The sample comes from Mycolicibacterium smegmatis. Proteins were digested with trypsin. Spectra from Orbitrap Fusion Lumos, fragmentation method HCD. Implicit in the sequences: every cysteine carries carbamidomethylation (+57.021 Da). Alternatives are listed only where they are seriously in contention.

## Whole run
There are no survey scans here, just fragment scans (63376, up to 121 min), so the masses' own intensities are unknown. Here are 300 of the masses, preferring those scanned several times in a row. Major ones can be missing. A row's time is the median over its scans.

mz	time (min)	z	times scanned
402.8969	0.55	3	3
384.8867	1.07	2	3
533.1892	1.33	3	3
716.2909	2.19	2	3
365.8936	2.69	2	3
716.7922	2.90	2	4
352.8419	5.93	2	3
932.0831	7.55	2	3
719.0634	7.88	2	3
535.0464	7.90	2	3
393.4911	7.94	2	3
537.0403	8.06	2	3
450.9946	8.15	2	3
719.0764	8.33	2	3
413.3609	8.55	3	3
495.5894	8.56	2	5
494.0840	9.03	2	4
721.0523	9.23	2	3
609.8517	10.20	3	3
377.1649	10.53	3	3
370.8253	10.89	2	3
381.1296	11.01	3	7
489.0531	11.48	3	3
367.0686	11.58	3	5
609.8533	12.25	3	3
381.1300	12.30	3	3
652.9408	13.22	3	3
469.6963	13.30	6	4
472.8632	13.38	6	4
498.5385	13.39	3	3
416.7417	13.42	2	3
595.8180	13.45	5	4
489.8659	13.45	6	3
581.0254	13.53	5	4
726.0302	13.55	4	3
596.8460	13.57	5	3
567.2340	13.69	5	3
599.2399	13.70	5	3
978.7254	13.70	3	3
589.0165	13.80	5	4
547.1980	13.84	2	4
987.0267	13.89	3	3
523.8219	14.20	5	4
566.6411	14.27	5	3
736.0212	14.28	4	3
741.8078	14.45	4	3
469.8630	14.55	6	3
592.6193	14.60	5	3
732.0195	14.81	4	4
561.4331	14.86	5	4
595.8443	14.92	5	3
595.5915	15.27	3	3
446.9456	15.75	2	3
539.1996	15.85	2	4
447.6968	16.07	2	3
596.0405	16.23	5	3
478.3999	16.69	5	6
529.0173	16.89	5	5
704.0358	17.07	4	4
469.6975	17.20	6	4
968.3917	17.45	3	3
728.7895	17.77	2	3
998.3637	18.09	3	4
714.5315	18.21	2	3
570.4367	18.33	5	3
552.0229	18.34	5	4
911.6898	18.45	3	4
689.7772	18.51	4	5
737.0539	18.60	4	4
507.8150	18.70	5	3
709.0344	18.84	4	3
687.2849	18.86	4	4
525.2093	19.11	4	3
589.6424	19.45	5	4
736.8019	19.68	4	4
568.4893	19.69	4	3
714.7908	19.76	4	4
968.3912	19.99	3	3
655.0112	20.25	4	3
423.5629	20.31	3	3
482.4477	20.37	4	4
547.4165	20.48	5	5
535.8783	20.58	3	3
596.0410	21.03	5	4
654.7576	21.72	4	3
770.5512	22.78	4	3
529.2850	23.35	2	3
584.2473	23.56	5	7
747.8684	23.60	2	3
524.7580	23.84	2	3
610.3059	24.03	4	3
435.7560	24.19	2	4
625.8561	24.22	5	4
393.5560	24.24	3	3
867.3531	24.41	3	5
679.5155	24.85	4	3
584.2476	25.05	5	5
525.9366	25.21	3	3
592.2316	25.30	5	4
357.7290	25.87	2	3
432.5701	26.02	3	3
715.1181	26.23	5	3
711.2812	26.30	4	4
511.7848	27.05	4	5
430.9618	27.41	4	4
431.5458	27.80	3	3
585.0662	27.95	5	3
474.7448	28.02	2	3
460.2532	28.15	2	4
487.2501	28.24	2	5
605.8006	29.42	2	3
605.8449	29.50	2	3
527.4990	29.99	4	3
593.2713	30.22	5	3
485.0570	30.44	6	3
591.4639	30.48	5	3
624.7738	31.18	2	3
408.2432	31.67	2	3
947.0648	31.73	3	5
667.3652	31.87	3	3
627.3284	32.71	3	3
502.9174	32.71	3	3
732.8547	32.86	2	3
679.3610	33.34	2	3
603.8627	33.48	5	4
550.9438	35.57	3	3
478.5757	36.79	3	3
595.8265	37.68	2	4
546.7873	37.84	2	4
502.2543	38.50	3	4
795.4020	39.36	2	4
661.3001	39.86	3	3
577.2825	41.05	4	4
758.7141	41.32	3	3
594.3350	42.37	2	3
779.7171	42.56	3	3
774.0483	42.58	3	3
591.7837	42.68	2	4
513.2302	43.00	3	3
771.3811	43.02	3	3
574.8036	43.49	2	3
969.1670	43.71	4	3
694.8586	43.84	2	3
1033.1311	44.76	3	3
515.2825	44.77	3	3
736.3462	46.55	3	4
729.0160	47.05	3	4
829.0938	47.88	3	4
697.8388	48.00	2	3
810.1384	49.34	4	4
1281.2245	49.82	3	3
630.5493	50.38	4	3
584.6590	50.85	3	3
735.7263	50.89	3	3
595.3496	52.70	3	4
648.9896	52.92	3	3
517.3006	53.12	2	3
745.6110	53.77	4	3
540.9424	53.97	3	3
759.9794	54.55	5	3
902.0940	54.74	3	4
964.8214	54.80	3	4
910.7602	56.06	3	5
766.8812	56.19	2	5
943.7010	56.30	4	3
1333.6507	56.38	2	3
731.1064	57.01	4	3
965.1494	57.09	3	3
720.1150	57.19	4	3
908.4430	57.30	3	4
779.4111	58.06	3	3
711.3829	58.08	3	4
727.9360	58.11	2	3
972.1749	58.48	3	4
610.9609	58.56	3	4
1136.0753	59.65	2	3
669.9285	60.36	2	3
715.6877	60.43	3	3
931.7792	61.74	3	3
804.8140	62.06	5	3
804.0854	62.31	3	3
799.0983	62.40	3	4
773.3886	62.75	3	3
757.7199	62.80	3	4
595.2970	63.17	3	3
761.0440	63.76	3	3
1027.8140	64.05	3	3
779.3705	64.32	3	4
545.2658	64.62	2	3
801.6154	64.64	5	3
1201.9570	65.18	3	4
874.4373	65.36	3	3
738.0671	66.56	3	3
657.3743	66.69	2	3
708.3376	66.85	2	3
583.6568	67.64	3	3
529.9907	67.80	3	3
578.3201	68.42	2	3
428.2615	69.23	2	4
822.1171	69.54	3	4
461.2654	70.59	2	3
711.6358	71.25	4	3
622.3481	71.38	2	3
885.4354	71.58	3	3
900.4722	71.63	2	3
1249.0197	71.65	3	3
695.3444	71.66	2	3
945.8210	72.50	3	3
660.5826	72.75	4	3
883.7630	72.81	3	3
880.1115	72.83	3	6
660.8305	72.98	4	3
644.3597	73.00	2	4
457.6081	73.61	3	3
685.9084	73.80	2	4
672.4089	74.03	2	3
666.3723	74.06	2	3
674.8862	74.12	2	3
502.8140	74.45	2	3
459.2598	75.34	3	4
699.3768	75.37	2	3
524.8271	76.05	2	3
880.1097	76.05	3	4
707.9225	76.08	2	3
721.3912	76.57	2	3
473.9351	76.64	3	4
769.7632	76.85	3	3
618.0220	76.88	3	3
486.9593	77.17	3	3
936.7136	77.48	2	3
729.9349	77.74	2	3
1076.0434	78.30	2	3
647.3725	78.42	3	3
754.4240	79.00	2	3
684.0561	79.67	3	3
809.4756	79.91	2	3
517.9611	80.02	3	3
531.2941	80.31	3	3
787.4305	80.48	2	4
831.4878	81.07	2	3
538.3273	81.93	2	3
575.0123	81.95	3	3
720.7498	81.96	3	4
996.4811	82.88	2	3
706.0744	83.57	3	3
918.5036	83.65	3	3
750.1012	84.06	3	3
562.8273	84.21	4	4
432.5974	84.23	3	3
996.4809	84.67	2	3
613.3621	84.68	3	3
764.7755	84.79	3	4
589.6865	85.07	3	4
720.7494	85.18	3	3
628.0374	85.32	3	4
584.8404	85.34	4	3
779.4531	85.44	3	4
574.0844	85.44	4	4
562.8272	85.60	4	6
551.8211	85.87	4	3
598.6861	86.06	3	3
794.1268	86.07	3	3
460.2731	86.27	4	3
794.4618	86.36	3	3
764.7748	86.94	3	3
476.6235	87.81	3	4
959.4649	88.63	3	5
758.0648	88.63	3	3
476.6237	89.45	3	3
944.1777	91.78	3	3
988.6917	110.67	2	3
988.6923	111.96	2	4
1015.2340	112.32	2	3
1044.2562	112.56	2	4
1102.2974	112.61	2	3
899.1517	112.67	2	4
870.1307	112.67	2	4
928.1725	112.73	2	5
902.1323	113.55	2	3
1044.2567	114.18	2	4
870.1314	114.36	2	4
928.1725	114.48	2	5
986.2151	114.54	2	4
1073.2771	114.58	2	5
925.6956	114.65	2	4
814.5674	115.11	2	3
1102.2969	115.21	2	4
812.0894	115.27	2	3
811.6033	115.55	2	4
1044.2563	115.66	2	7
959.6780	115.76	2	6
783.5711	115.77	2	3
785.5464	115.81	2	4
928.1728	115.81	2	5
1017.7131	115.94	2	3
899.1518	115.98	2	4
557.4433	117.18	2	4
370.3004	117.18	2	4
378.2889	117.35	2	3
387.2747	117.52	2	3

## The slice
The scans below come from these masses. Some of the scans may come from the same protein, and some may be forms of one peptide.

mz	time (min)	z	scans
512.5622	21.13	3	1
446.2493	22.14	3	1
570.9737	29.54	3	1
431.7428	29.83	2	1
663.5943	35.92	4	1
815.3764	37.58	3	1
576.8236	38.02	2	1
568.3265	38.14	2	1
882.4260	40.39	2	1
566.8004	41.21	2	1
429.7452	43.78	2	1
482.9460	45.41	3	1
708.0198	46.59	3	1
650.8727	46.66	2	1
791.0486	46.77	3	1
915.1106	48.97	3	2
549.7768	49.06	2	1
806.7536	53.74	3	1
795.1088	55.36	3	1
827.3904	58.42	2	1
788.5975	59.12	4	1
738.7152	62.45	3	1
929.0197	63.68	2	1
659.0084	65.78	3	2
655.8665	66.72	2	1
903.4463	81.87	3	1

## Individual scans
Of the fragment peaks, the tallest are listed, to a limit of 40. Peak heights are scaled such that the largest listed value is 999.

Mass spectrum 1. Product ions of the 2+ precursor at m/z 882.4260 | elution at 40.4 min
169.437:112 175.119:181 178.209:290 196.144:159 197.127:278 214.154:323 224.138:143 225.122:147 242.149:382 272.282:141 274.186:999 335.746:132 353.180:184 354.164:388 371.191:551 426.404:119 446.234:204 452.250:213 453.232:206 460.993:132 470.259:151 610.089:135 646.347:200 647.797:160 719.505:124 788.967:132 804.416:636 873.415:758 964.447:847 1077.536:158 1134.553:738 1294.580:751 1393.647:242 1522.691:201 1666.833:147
Putative peptide: QLEVCGICGTTVGDVR
Certainty: almost certain, 99%
Source protein: Zinc-ribbon 15 domain-containing protein (MSMEI_6567, I7FVN0)
Peak identities:
  274.186 y2
  964.447 y9
  873.415 p-H2O(2+)
  1294.580 y12
  1134.553 y11
  804.416 y8
  371.191 b3
  354.164 b3-NH3
  242.149 b2
  214.154 a2
  1393.647 y13
  452.250 b4-H2O
  453.232 b4-NH3
  446.234 y4
  1522.691 y14
  646.347 y6
  353.180 b3-H2O
  175.119 y1
  647.797 y12(2+)
  1077.536 y10
  470.259 b4
  225.122 b2-NH3
  224.138 b2-H2O

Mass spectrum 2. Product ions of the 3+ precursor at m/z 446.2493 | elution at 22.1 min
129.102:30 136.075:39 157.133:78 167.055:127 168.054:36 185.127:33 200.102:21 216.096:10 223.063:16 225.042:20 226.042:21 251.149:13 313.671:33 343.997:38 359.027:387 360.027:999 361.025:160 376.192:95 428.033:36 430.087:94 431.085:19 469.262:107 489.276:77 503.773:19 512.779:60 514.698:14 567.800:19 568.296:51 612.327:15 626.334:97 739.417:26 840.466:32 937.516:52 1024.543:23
Putative peptide: LAQSPTLHLGGSR
Certainty: almost certain, 99%
Source protein: P49 protein (MSMEG_2377, A0QUY1)
Peak identities:
  469.262 y9(2+)
  626.334 y6
  376.192 y4
  157.133 a2
  489.276 y5
  512.779 y10(2+)
  937.516 y9
  568.296 y11-NH3(2+)
  185.127 b2
  313.671 y6(2+)
  840.466 y8
  739.417 y7
  1024.543 y10
  503.773 y10-H2O(2+)
  567.800 y11-H2O(2+)
  612.327 y12(2+)

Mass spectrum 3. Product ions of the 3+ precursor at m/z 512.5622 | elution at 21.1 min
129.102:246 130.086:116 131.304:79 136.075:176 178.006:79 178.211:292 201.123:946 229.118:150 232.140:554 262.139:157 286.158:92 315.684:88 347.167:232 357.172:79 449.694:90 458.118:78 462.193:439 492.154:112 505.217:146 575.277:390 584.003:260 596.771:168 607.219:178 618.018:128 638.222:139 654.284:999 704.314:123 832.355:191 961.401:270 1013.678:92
Putative peptide: DIDRTCAELDDGR
Certainty: almost certain, 99%
Source protein: P49 protein (MSMEG_2377, A0QUY1)
Peak identities:
  654.284 y11(2+)
  201.123 a2
  232.140 y2
  462.193 y4
  575.277 y5
  961.401 b8
  347.167 y3
  832.355 b7
  596.771 y10(2+)
  229.118 b2
  704.314 y6

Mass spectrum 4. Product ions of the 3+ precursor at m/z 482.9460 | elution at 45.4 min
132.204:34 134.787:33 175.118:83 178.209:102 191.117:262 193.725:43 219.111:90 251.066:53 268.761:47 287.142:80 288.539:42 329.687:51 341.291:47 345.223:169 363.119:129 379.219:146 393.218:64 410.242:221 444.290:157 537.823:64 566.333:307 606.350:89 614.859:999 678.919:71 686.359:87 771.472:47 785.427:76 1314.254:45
Putative peptide: FAPGFRDLVVAVR
Certainty: almost certain, 99%
Source protein: P49 protein (MSMEG_2377, A0QUY1)
Peak identities:
  614.859 y11(2+)
  566.333 y10(2+)
  191.117 a2
  410.242 y11(3+)
  345.223 y3
  444.290 y4
  219.111 b2
  606.350 y11-NH3(2+)
  686.359 internal PGFRDL
  175.118 y1
  537.823 y9(2+)
  771.472 y7

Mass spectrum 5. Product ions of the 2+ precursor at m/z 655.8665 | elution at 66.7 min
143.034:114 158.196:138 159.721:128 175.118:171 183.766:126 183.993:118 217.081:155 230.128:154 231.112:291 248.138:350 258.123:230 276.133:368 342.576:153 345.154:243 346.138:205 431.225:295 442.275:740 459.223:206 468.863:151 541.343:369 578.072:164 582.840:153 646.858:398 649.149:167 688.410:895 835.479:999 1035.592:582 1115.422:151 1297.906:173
Putative peptide: QFSLFFVPVAR
Certainty: almost certain, 99%
Source protein: Zinc-ribbon 15 domain-containing protein (MSMEI_6567, I7FVN0)
Peak identities:
  835.479 y7
  688.410 y6
  442.275 y4
  1035.592 y9
  646.858 p-H2O(2+)
  541.343 y5
  276.133 b2
  248.138 a2
  345.154 b3-H2O
  258.123 b2-H2O
  459.223 b4-NH3
  346.138 b3-NH3
  175.118 y1

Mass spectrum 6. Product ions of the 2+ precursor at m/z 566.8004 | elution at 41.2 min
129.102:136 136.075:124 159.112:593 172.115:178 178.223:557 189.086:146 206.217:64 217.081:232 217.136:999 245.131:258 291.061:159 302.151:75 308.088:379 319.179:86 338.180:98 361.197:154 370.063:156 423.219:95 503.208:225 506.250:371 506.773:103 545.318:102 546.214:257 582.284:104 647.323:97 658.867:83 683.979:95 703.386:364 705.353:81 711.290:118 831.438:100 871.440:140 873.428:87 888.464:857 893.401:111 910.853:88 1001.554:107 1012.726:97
Putative peptide: MLGQGTALWR
Certainty: almost certain, 99%
Source protein: P49 protein (MSMEG_2377, A0QUY1)
Peak identities:
  217.136 a2
  888.464 y8
  703.386 y6
  245.131 b2
  361.197 y2
  871.440 y8-NH3
  1001.554 y9
  545.318 y4
  831.438 y7
  302.151 b3

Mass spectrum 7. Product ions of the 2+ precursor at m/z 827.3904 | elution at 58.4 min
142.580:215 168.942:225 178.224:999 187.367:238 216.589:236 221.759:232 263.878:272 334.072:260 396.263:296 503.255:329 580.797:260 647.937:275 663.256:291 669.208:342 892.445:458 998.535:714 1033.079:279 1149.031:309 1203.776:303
Putative peptide: IFDDGDVFEIAEQR
Certainty: about even, 60%
Source protein: Propionyl-CoA carboxylase beta chain (MSMEG_6391, A0R616), if the peptide is right
Peak identities:
  892.445 y7
  503.255 y4
  663.256 b6

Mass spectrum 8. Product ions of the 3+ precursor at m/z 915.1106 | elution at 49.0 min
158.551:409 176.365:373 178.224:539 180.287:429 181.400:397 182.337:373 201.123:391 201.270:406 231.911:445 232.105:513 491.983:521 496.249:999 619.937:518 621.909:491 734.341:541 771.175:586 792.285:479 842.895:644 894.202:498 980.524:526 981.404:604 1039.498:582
Putative peptide: DISTTQVSVQPQFGTDGASNTITGYR
Certainty: about even, 60%
Source protein: LpqG protein (MSMEG_6109, A0R592), if the peptide is right
Peak identities:
  496.249 y4
  842.895 y16(2+)
  1039.498 y10
  201.123 a2

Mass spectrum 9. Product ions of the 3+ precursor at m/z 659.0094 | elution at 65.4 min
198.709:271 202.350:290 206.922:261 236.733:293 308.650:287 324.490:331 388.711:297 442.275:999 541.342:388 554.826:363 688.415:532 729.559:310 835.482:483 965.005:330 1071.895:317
Relative to scan 5, the neutral mass is about 664.29 Da heavier. Recurring here: that scan's y4, y5, y6 and y7.
Putative peptide: MEEFKQFSLFFVPVAR
Certainty: highly likely, 90%
Source protein: Zinc-ribbon 15 domain-containing protein (MSMEI_6567, I7FVN0)
Peak identities:
  442.275 y4
  688.415 y6
  835.482 y7
  541.342 y5

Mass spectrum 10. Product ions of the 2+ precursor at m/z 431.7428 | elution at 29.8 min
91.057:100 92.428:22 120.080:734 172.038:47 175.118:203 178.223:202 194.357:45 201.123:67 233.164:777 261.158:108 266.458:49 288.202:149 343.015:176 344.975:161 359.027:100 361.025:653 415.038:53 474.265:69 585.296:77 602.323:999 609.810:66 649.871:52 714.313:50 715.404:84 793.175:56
Putative peptide: FLGAGEIR
Certainty: almost certain, 98%
Source protein: Zinc-ribbon 15 domain-containing protein (MSMEI_6567, I7FVN0)
Peak identities:
  602.323 y6
  233.164 a2
  120.080 imm. F
  175.118 y1
  288.202 y2
  261.158 b2
  715.404 y7
  585.296 y6-NH3
  474.265 y4

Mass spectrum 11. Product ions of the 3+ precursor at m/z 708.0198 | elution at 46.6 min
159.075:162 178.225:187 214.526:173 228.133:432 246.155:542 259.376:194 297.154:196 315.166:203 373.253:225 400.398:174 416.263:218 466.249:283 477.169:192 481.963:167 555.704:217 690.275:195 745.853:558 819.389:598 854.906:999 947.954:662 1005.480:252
Putative peptide: INSVAFSIEDDSDLVRDAR
Certainty: highly likely, 90%
Source protein: LpqG protein (MSMEG_6109, A0R592)
Peak identities:
  854.906 y15(2+)
  947.954 y17(2+)
  819.389 y14(2+)
  745.853 y13(2+)
  246.155 y2
  228.133 b2
  466.249 y8(2+)
  315.166 b3
  297.154 b3-H2O

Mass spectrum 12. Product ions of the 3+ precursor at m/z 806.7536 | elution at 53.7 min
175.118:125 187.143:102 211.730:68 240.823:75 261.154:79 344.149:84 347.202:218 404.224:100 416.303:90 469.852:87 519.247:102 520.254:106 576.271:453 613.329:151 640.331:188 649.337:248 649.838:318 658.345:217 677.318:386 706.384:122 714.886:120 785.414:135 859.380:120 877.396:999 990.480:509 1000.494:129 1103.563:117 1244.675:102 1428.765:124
Putative peptide: IRDLDTASQTLTLIAETGGDATR
Certainty: almost certain, 99%
Source protein: LpqG protein (MSMEG_6109, A0R592)
Peak identities:
  877.396 y9
  990.480 y10
  576.271 y6
  677.318 y7
  649.838 b12-H2O(2+)+i
  649.337 b12-H2O(2+)
  347.202 y3
  658.345 b12(2+)
  613.329 b5
  785.414 b7
  1000.494 b9
  175.118 y1
  1428.765 b13
  714.886 b13(2+)
  859.380 y9-H2O
  1103.563 y11
  519.247 y5

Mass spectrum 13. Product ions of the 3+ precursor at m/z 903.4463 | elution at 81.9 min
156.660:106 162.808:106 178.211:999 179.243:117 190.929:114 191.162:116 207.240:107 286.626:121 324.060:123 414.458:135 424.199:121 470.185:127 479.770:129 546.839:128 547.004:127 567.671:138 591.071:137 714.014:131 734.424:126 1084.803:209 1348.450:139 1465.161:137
Putative peptide: none found

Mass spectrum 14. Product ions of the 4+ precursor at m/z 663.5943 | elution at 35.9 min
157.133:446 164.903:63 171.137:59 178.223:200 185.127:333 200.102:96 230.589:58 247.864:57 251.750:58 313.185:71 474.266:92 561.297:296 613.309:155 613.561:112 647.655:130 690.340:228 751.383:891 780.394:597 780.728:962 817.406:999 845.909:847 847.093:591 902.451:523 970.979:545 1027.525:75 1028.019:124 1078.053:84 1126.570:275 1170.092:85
Relative to scan 2, the neutral mass is about 1314.62 Da heavier. Recurring here: that scan's b2. Shifted by that mass, divided by the ion's charge: that scan's y6(2+) to 970.979 (y18(2+) here), y9(2+) to 1126.570 (y21(2+) here), y10(2+) to 1170.092 (y22(2+) here).
Putative peptide: LAQSPTLHLGGSREQMALAESEVAR
Certainty: almost certain, 99%
Source protein: P49 protein (MSMEG_2377, A0QUY1)
Peak identities:
  817.406 y15(2+)
  780.728 y22(3+)+i
  751.383 y21(3+)
  845.909 y16(2+)
  780.394 y22(3+)
  970.979 y18(2+)
  902.451 y17(2+)
  157.133 a2
  185.127 b2
  561.297 y5
  1126.570 y21(2+)
  690.340 y6
  647.655 y18(3+)
  1028.019 y19(2+)+i
  200.102 internal AQ
  474.266 y4
  1170.092 y22(2+)
  1078.053 y20(2+)
  1027.525 y19(2+)
  313.185 b3

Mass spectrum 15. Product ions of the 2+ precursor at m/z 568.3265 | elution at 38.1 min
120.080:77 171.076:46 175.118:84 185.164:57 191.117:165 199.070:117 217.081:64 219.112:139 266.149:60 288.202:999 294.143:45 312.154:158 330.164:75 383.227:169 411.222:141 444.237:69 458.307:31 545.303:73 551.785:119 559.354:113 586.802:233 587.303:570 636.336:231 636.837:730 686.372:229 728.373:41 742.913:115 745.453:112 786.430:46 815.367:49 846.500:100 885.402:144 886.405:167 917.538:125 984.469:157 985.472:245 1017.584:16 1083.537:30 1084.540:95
Putative peptide: AFATSVTVLAR
Certainty: almost certain, 99%
Source protein: ABC transporter ATP-binding protein (MSMEG_2979, A0QWL0)
Peak identities:
  191.117 a2
  219.112 b2
  917.538 y9
  559.354 y5
  745.453 y7
  846.500 y8
  175.118 y1
  120.080 imm. F
  458.307 y4

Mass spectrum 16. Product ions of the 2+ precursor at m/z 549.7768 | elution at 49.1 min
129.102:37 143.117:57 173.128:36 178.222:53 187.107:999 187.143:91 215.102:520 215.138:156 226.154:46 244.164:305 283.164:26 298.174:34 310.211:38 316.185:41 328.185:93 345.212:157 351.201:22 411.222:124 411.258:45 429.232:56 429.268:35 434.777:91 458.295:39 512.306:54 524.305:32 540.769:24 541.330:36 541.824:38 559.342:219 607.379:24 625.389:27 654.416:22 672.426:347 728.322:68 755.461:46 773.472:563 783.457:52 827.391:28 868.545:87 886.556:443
Putative peptide: GLTVDFDGFK
Certainty: highly likely, 90%
Source protein: ABC transporter ATP-binding protein (MSMEG_2979, A0QWL0)
Peak identities:
  244.164 a3
  728.322 y6
  143.117 a2
  129.102 y1-H2O
  827.391 y7
  540.769 p-H2O(2+)
  351.201 y3

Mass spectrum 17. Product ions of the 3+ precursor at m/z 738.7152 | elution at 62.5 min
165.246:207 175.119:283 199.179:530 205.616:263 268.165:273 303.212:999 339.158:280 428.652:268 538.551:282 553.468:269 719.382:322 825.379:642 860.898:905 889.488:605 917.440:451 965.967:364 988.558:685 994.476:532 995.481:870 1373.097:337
Putative peptide: LLGPLADDCDGVVGLMLGDKR
Certainty: almost certain, 99%
Source protein: P49 protein (MSMEG_2377, A0QUY1)
Peak identities:
  303.212 y2
  860.898 y16(2+)
  988.558 y9
  825.379 y15(2+)
  889.488 y8
  994.476 y19(2+)
  199.179 a2
  917.440 y17(2+)
  965.967 y18(2+)
  719.382 y6
  175.119 y1
  268.165 internal LGP

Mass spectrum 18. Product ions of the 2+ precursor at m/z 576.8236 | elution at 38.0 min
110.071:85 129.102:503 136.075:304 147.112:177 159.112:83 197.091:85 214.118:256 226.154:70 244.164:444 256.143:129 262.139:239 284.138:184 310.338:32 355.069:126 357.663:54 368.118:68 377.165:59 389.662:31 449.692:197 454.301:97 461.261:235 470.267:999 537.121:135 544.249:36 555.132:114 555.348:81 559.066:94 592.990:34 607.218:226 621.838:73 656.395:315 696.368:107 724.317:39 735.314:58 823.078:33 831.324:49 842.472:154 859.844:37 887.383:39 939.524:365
Putative peptide: VNPWTTPIPK
Certainty: almost certain, 99%
Source protein: P49 protein (MSMEG_2377, A0QUY1)
Peak identities:
  470.267 y8(2+)
  129.102 y1-H2O
  244.164 y2
  939.524 y8
  656.395 y6
  214.118 b2
  461.261 y8-H2O(2+)
  284.138 internal PW
  147.112 y1
  842.472 y7
  256.143 internal PW-CO
  696.368 internal PWTTPI
  454.301 y4
  197.091 b2-NH3
  555.348 y5
  226.154 y2-H2O

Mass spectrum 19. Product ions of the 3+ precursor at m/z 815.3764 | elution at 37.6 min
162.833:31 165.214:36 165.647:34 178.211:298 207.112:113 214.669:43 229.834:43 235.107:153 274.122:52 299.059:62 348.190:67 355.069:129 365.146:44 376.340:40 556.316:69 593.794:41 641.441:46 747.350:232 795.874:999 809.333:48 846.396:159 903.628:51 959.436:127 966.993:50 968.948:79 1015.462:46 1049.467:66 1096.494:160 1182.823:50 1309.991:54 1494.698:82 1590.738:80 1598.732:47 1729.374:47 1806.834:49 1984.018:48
Putative peptide: AYLCSSATPPGSGVHGMSGFYAAR
Certainty: highly likely, 90%
Source protein: P49 protein (MSMEG_2377, A0QUY1)
Peak identities:
  795.874 y16(2+)
  747.350 y15(2+)
  1096.494 y10
  846.396 y17(2+)
  235.107 b2
  959.436 y9
  207.112 a2
  1590.738 y16
  968.948 y20(2+)
  348.190 b3
  274.122 internal LC

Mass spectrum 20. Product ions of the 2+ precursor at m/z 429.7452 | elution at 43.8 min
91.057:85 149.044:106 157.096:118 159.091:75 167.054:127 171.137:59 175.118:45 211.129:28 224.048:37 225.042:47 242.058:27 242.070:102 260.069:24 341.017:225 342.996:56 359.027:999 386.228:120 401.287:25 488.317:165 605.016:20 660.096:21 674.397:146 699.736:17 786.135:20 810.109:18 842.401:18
Putative peptide: SPWSLLR
Certainty: highly likely, 95%
Source protein: ABC transporter ATP-binding protein (MSMEG_2979, A0QWL0)
Peak identities:
  488.317 y4
  674.397 y5
  386.228 y6(2+)
  157.096 a2
  159.091 imm. W
  175.118 y1
  401.287 y3

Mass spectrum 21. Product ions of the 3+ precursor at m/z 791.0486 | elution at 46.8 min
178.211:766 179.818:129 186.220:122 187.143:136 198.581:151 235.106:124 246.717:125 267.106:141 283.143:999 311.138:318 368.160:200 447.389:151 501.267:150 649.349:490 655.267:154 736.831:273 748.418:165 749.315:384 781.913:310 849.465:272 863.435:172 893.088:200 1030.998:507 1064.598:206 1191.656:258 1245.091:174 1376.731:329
Putative peptide: no peptide assigned

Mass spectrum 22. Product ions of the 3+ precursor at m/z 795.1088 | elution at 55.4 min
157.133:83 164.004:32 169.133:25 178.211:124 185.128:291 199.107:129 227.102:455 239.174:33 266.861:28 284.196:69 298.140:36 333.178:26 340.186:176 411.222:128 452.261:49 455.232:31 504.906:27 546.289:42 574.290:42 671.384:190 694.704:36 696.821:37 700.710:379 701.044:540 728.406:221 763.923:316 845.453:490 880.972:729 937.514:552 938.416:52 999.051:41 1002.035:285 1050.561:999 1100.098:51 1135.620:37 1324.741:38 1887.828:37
Putative peptide: LAVPEIAYANPLVERPAAIGYR
Certainty: almost certain, 99%
Source protein: P49 protein (MSMEG_2377, A0QUY1)
Peak identities:
  1050.561 y19(2+)
  880.972 y16(2+)
  937.514 y17(2+)
  701.044 y19(3+)+i
  845.453 y15(2+)
  227.102 internal PE
  700.710 y19(3+)
  763.923 y14(2+)
  185.128 b2
  1002.035 y18(2+)
  728.406 y13(2+)
  671.384 y12(2+)
  340.186 internal PEI
  199.107 internal PE-CO
  411.222 internal PEIA
  157.133 a2
  284.196 b3
  1100.098 y20(2+)
  452.261 y8(2+)
  1324.741 y12-NH3
  1135.620 y21(2+)

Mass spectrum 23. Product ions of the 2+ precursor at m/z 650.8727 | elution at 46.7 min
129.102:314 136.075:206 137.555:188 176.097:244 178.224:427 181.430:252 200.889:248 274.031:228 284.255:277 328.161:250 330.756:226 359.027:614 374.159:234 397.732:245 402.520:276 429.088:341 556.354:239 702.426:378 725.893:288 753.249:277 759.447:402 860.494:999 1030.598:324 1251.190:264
Putative peptide: AAQGITGPLFIGR
Certainty: highly likely, 90%
Source protein: Phosphoglucomutase, alpha-D-glucose phosphate-specific (pgm, A0QUA6)
Peak identities:
  860.494 y8
  759.447 y7
  702.426 y6
  1030.598 y10
  328.161 b4

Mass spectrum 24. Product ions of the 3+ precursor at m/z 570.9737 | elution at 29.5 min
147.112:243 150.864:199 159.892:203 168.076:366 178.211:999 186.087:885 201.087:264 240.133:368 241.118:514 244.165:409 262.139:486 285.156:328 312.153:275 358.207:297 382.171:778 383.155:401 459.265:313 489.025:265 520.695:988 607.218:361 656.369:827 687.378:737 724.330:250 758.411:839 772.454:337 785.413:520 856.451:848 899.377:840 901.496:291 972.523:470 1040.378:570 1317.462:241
Putative peptide: GQVIAEGTVAEVQANPK
Certainty: almost certain, 99%
Source protein: ABC transporter ATP-binding protein (MSMEG_2979, A0QWL0)
Peak identities:
  186.087 b2
  856.451 y8
  656.369 y6
  785.413 y7
  244.165 y2
  168.076 b2-H2O
  285.156 b3
  358.207 y3
  147.112 y1

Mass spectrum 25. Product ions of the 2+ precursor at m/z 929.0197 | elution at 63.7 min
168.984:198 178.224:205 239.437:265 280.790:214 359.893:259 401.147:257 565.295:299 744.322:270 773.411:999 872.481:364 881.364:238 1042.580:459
Putative peptide: TTVIDAITGLVPATGSVNK
Certainty: about even, 60%
Source protein: ABC transporter ATP-binding protein (MSMEG_2979, A0QWL0), if the peptide is right
Peak identities:
  773.411 y8
  1042.580 y11
  872.481 b9

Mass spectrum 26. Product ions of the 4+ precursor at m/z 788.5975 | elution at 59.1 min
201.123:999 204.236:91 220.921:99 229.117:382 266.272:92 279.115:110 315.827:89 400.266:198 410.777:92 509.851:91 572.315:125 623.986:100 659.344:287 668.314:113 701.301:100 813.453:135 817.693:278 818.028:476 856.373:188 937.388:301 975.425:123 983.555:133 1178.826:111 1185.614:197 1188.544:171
Putative peptide: DLLDEDPEDHFFVDEFGDEEVSGDKPR
Certainty: highly likely, 90%
Source protein: Uncharacterized protein (MSMEG_5517, A0R3L6)
Peak identities:
  201.123 a2
  818.028 y21(3+)+i
  229.117 b2
  937.388 y24(3+)
  659.344 y6
  817.693 y21(3+)
  400.266 y3
  1188.544 y11
  572.315 y5
  668.314 y12(2+)
  701.301 b6

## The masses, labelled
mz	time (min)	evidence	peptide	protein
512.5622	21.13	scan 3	DIDRTCAELDDGR	P49 protein (A0QUY1)
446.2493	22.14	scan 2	LAQSPTLHLGGSR	P49 protein (A0QUY1)
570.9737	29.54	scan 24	GQVIAEGTVAEVQANPK	ABC transporter ATP-binding protein (A0QWL0)
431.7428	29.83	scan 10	FLGAGEIR	Zinc-ribbon 15 domain-containing protein (I7FVN0)
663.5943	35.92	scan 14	LAQSPTLHLGGSREQMALAESEVAR	P49 protein (A0QUY1)
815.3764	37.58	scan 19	AYLCSSATPPGSGVHGMSGFYAAR	P49 protein (A0QUY1)
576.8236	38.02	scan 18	VNPWTTPIPK	P49 protein (A0QUY1)
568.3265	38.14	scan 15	AFATSVTVLAR	ABC transporter ATP-binding protein (A0QWL0)
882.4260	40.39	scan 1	QLEVCGICGTTVGDVR	Zinc-ribbon 15 domain-containing protein (I7FVN0)
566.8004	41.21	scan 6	MLGQGTALWR	P49 protein (A0QUY1)
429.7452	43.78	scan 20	SPWSLLR	ABC transporter ATP-binding protein (A0QWL0)
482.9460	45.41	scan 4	FAPGFRDLVVAVR	P49 protein (A0QUY1)
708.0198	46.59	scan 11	INSVAFSIEDDSDLVRDAR	LpqG protein (A0R592)
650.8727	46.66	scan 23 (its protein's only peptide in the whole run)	AAQGITGPLFIGR	pgm (rests on one peptide)
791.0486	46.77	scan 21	unlabelled	-
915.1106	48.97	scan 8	DISTTQVSVQPQFGTDGASNTITGYR (uncertain)	LpqG protein (A0R592), if the peptide is right
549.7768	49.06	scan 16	GLTVDFDGFK	ABC transporter ATP-binding protein (A0QWL0)
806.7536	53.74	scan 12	IRDLDTASQTLTLIAETGGDATR	LpqG protein (A0R592)
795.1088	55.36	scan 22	LAVPEIAYANPLVERPAAIGYR	P49 protein (A0QUY1)
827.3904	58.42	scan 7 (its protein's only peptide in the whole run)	IFDDGDVFEIAEQR (uncertain)	Propionyl-CoA carboxylase beta chain (A0R616), if the peptide is right (rests on one peptide)
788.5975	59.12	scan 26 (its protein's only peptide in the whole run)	DLLDEDPEDHFFVDEFGDEEVSGDKPR	Uncharacterized protein (A0R3L6) (rests on one peptide)
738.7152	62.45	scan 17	LLGPLADDCDGVVGLMLGDKR	P49 protein (A0QUY1)
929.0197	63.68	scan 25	TTVIDAITGLVPATGSVNK (uncertain)	ABC transporter ATP-binding protein (A0QWL0), if the peptide is right
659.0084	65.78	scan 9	MEEFKQFSLFFVPVAR	Zinc-ribbon 15 domain-containing protein (I7FVN0)
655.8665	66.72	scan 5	QFSLFFVPVAR	Zinc-ribbon 15 domain-containing protein (I7FVN0)
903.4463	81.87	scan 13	unlabelled	-

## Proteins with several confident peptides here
- Scans 1, 5, 9 and 10: 4 peptides of Zinc-ribbon 15 domain-containing protein (MSMEI_6567, I7FVN0). These scans cover residues 17-24, 38-53 and 58-73 of its 73 residues.
- Scans 2, 3, 4, 6, 14, 17, 18, 19 and 22: 9 peptides of P49 protein (MSMEG_2377, A0QUY1). These scans cover residues 80-114, 119-139, 155-164, 298-322, 377-389 and 426-459 of its 474 residues.
- Scans 11 and 12: 2 peptides of LpqG protein (MSMEG_6109, A0R592). These scans cover residues 134-175 of its 243 residues. Scan 8 may belong here too.
- Scans 15, 16, 20 and 24: 4 peptides of ABC transporter ATP-binding protein (MSMEG_2979, A0QWL0). These scans cover residues 29-38, 128-134 and 226-253 of its 270 residues. Scan 25 may belong here too.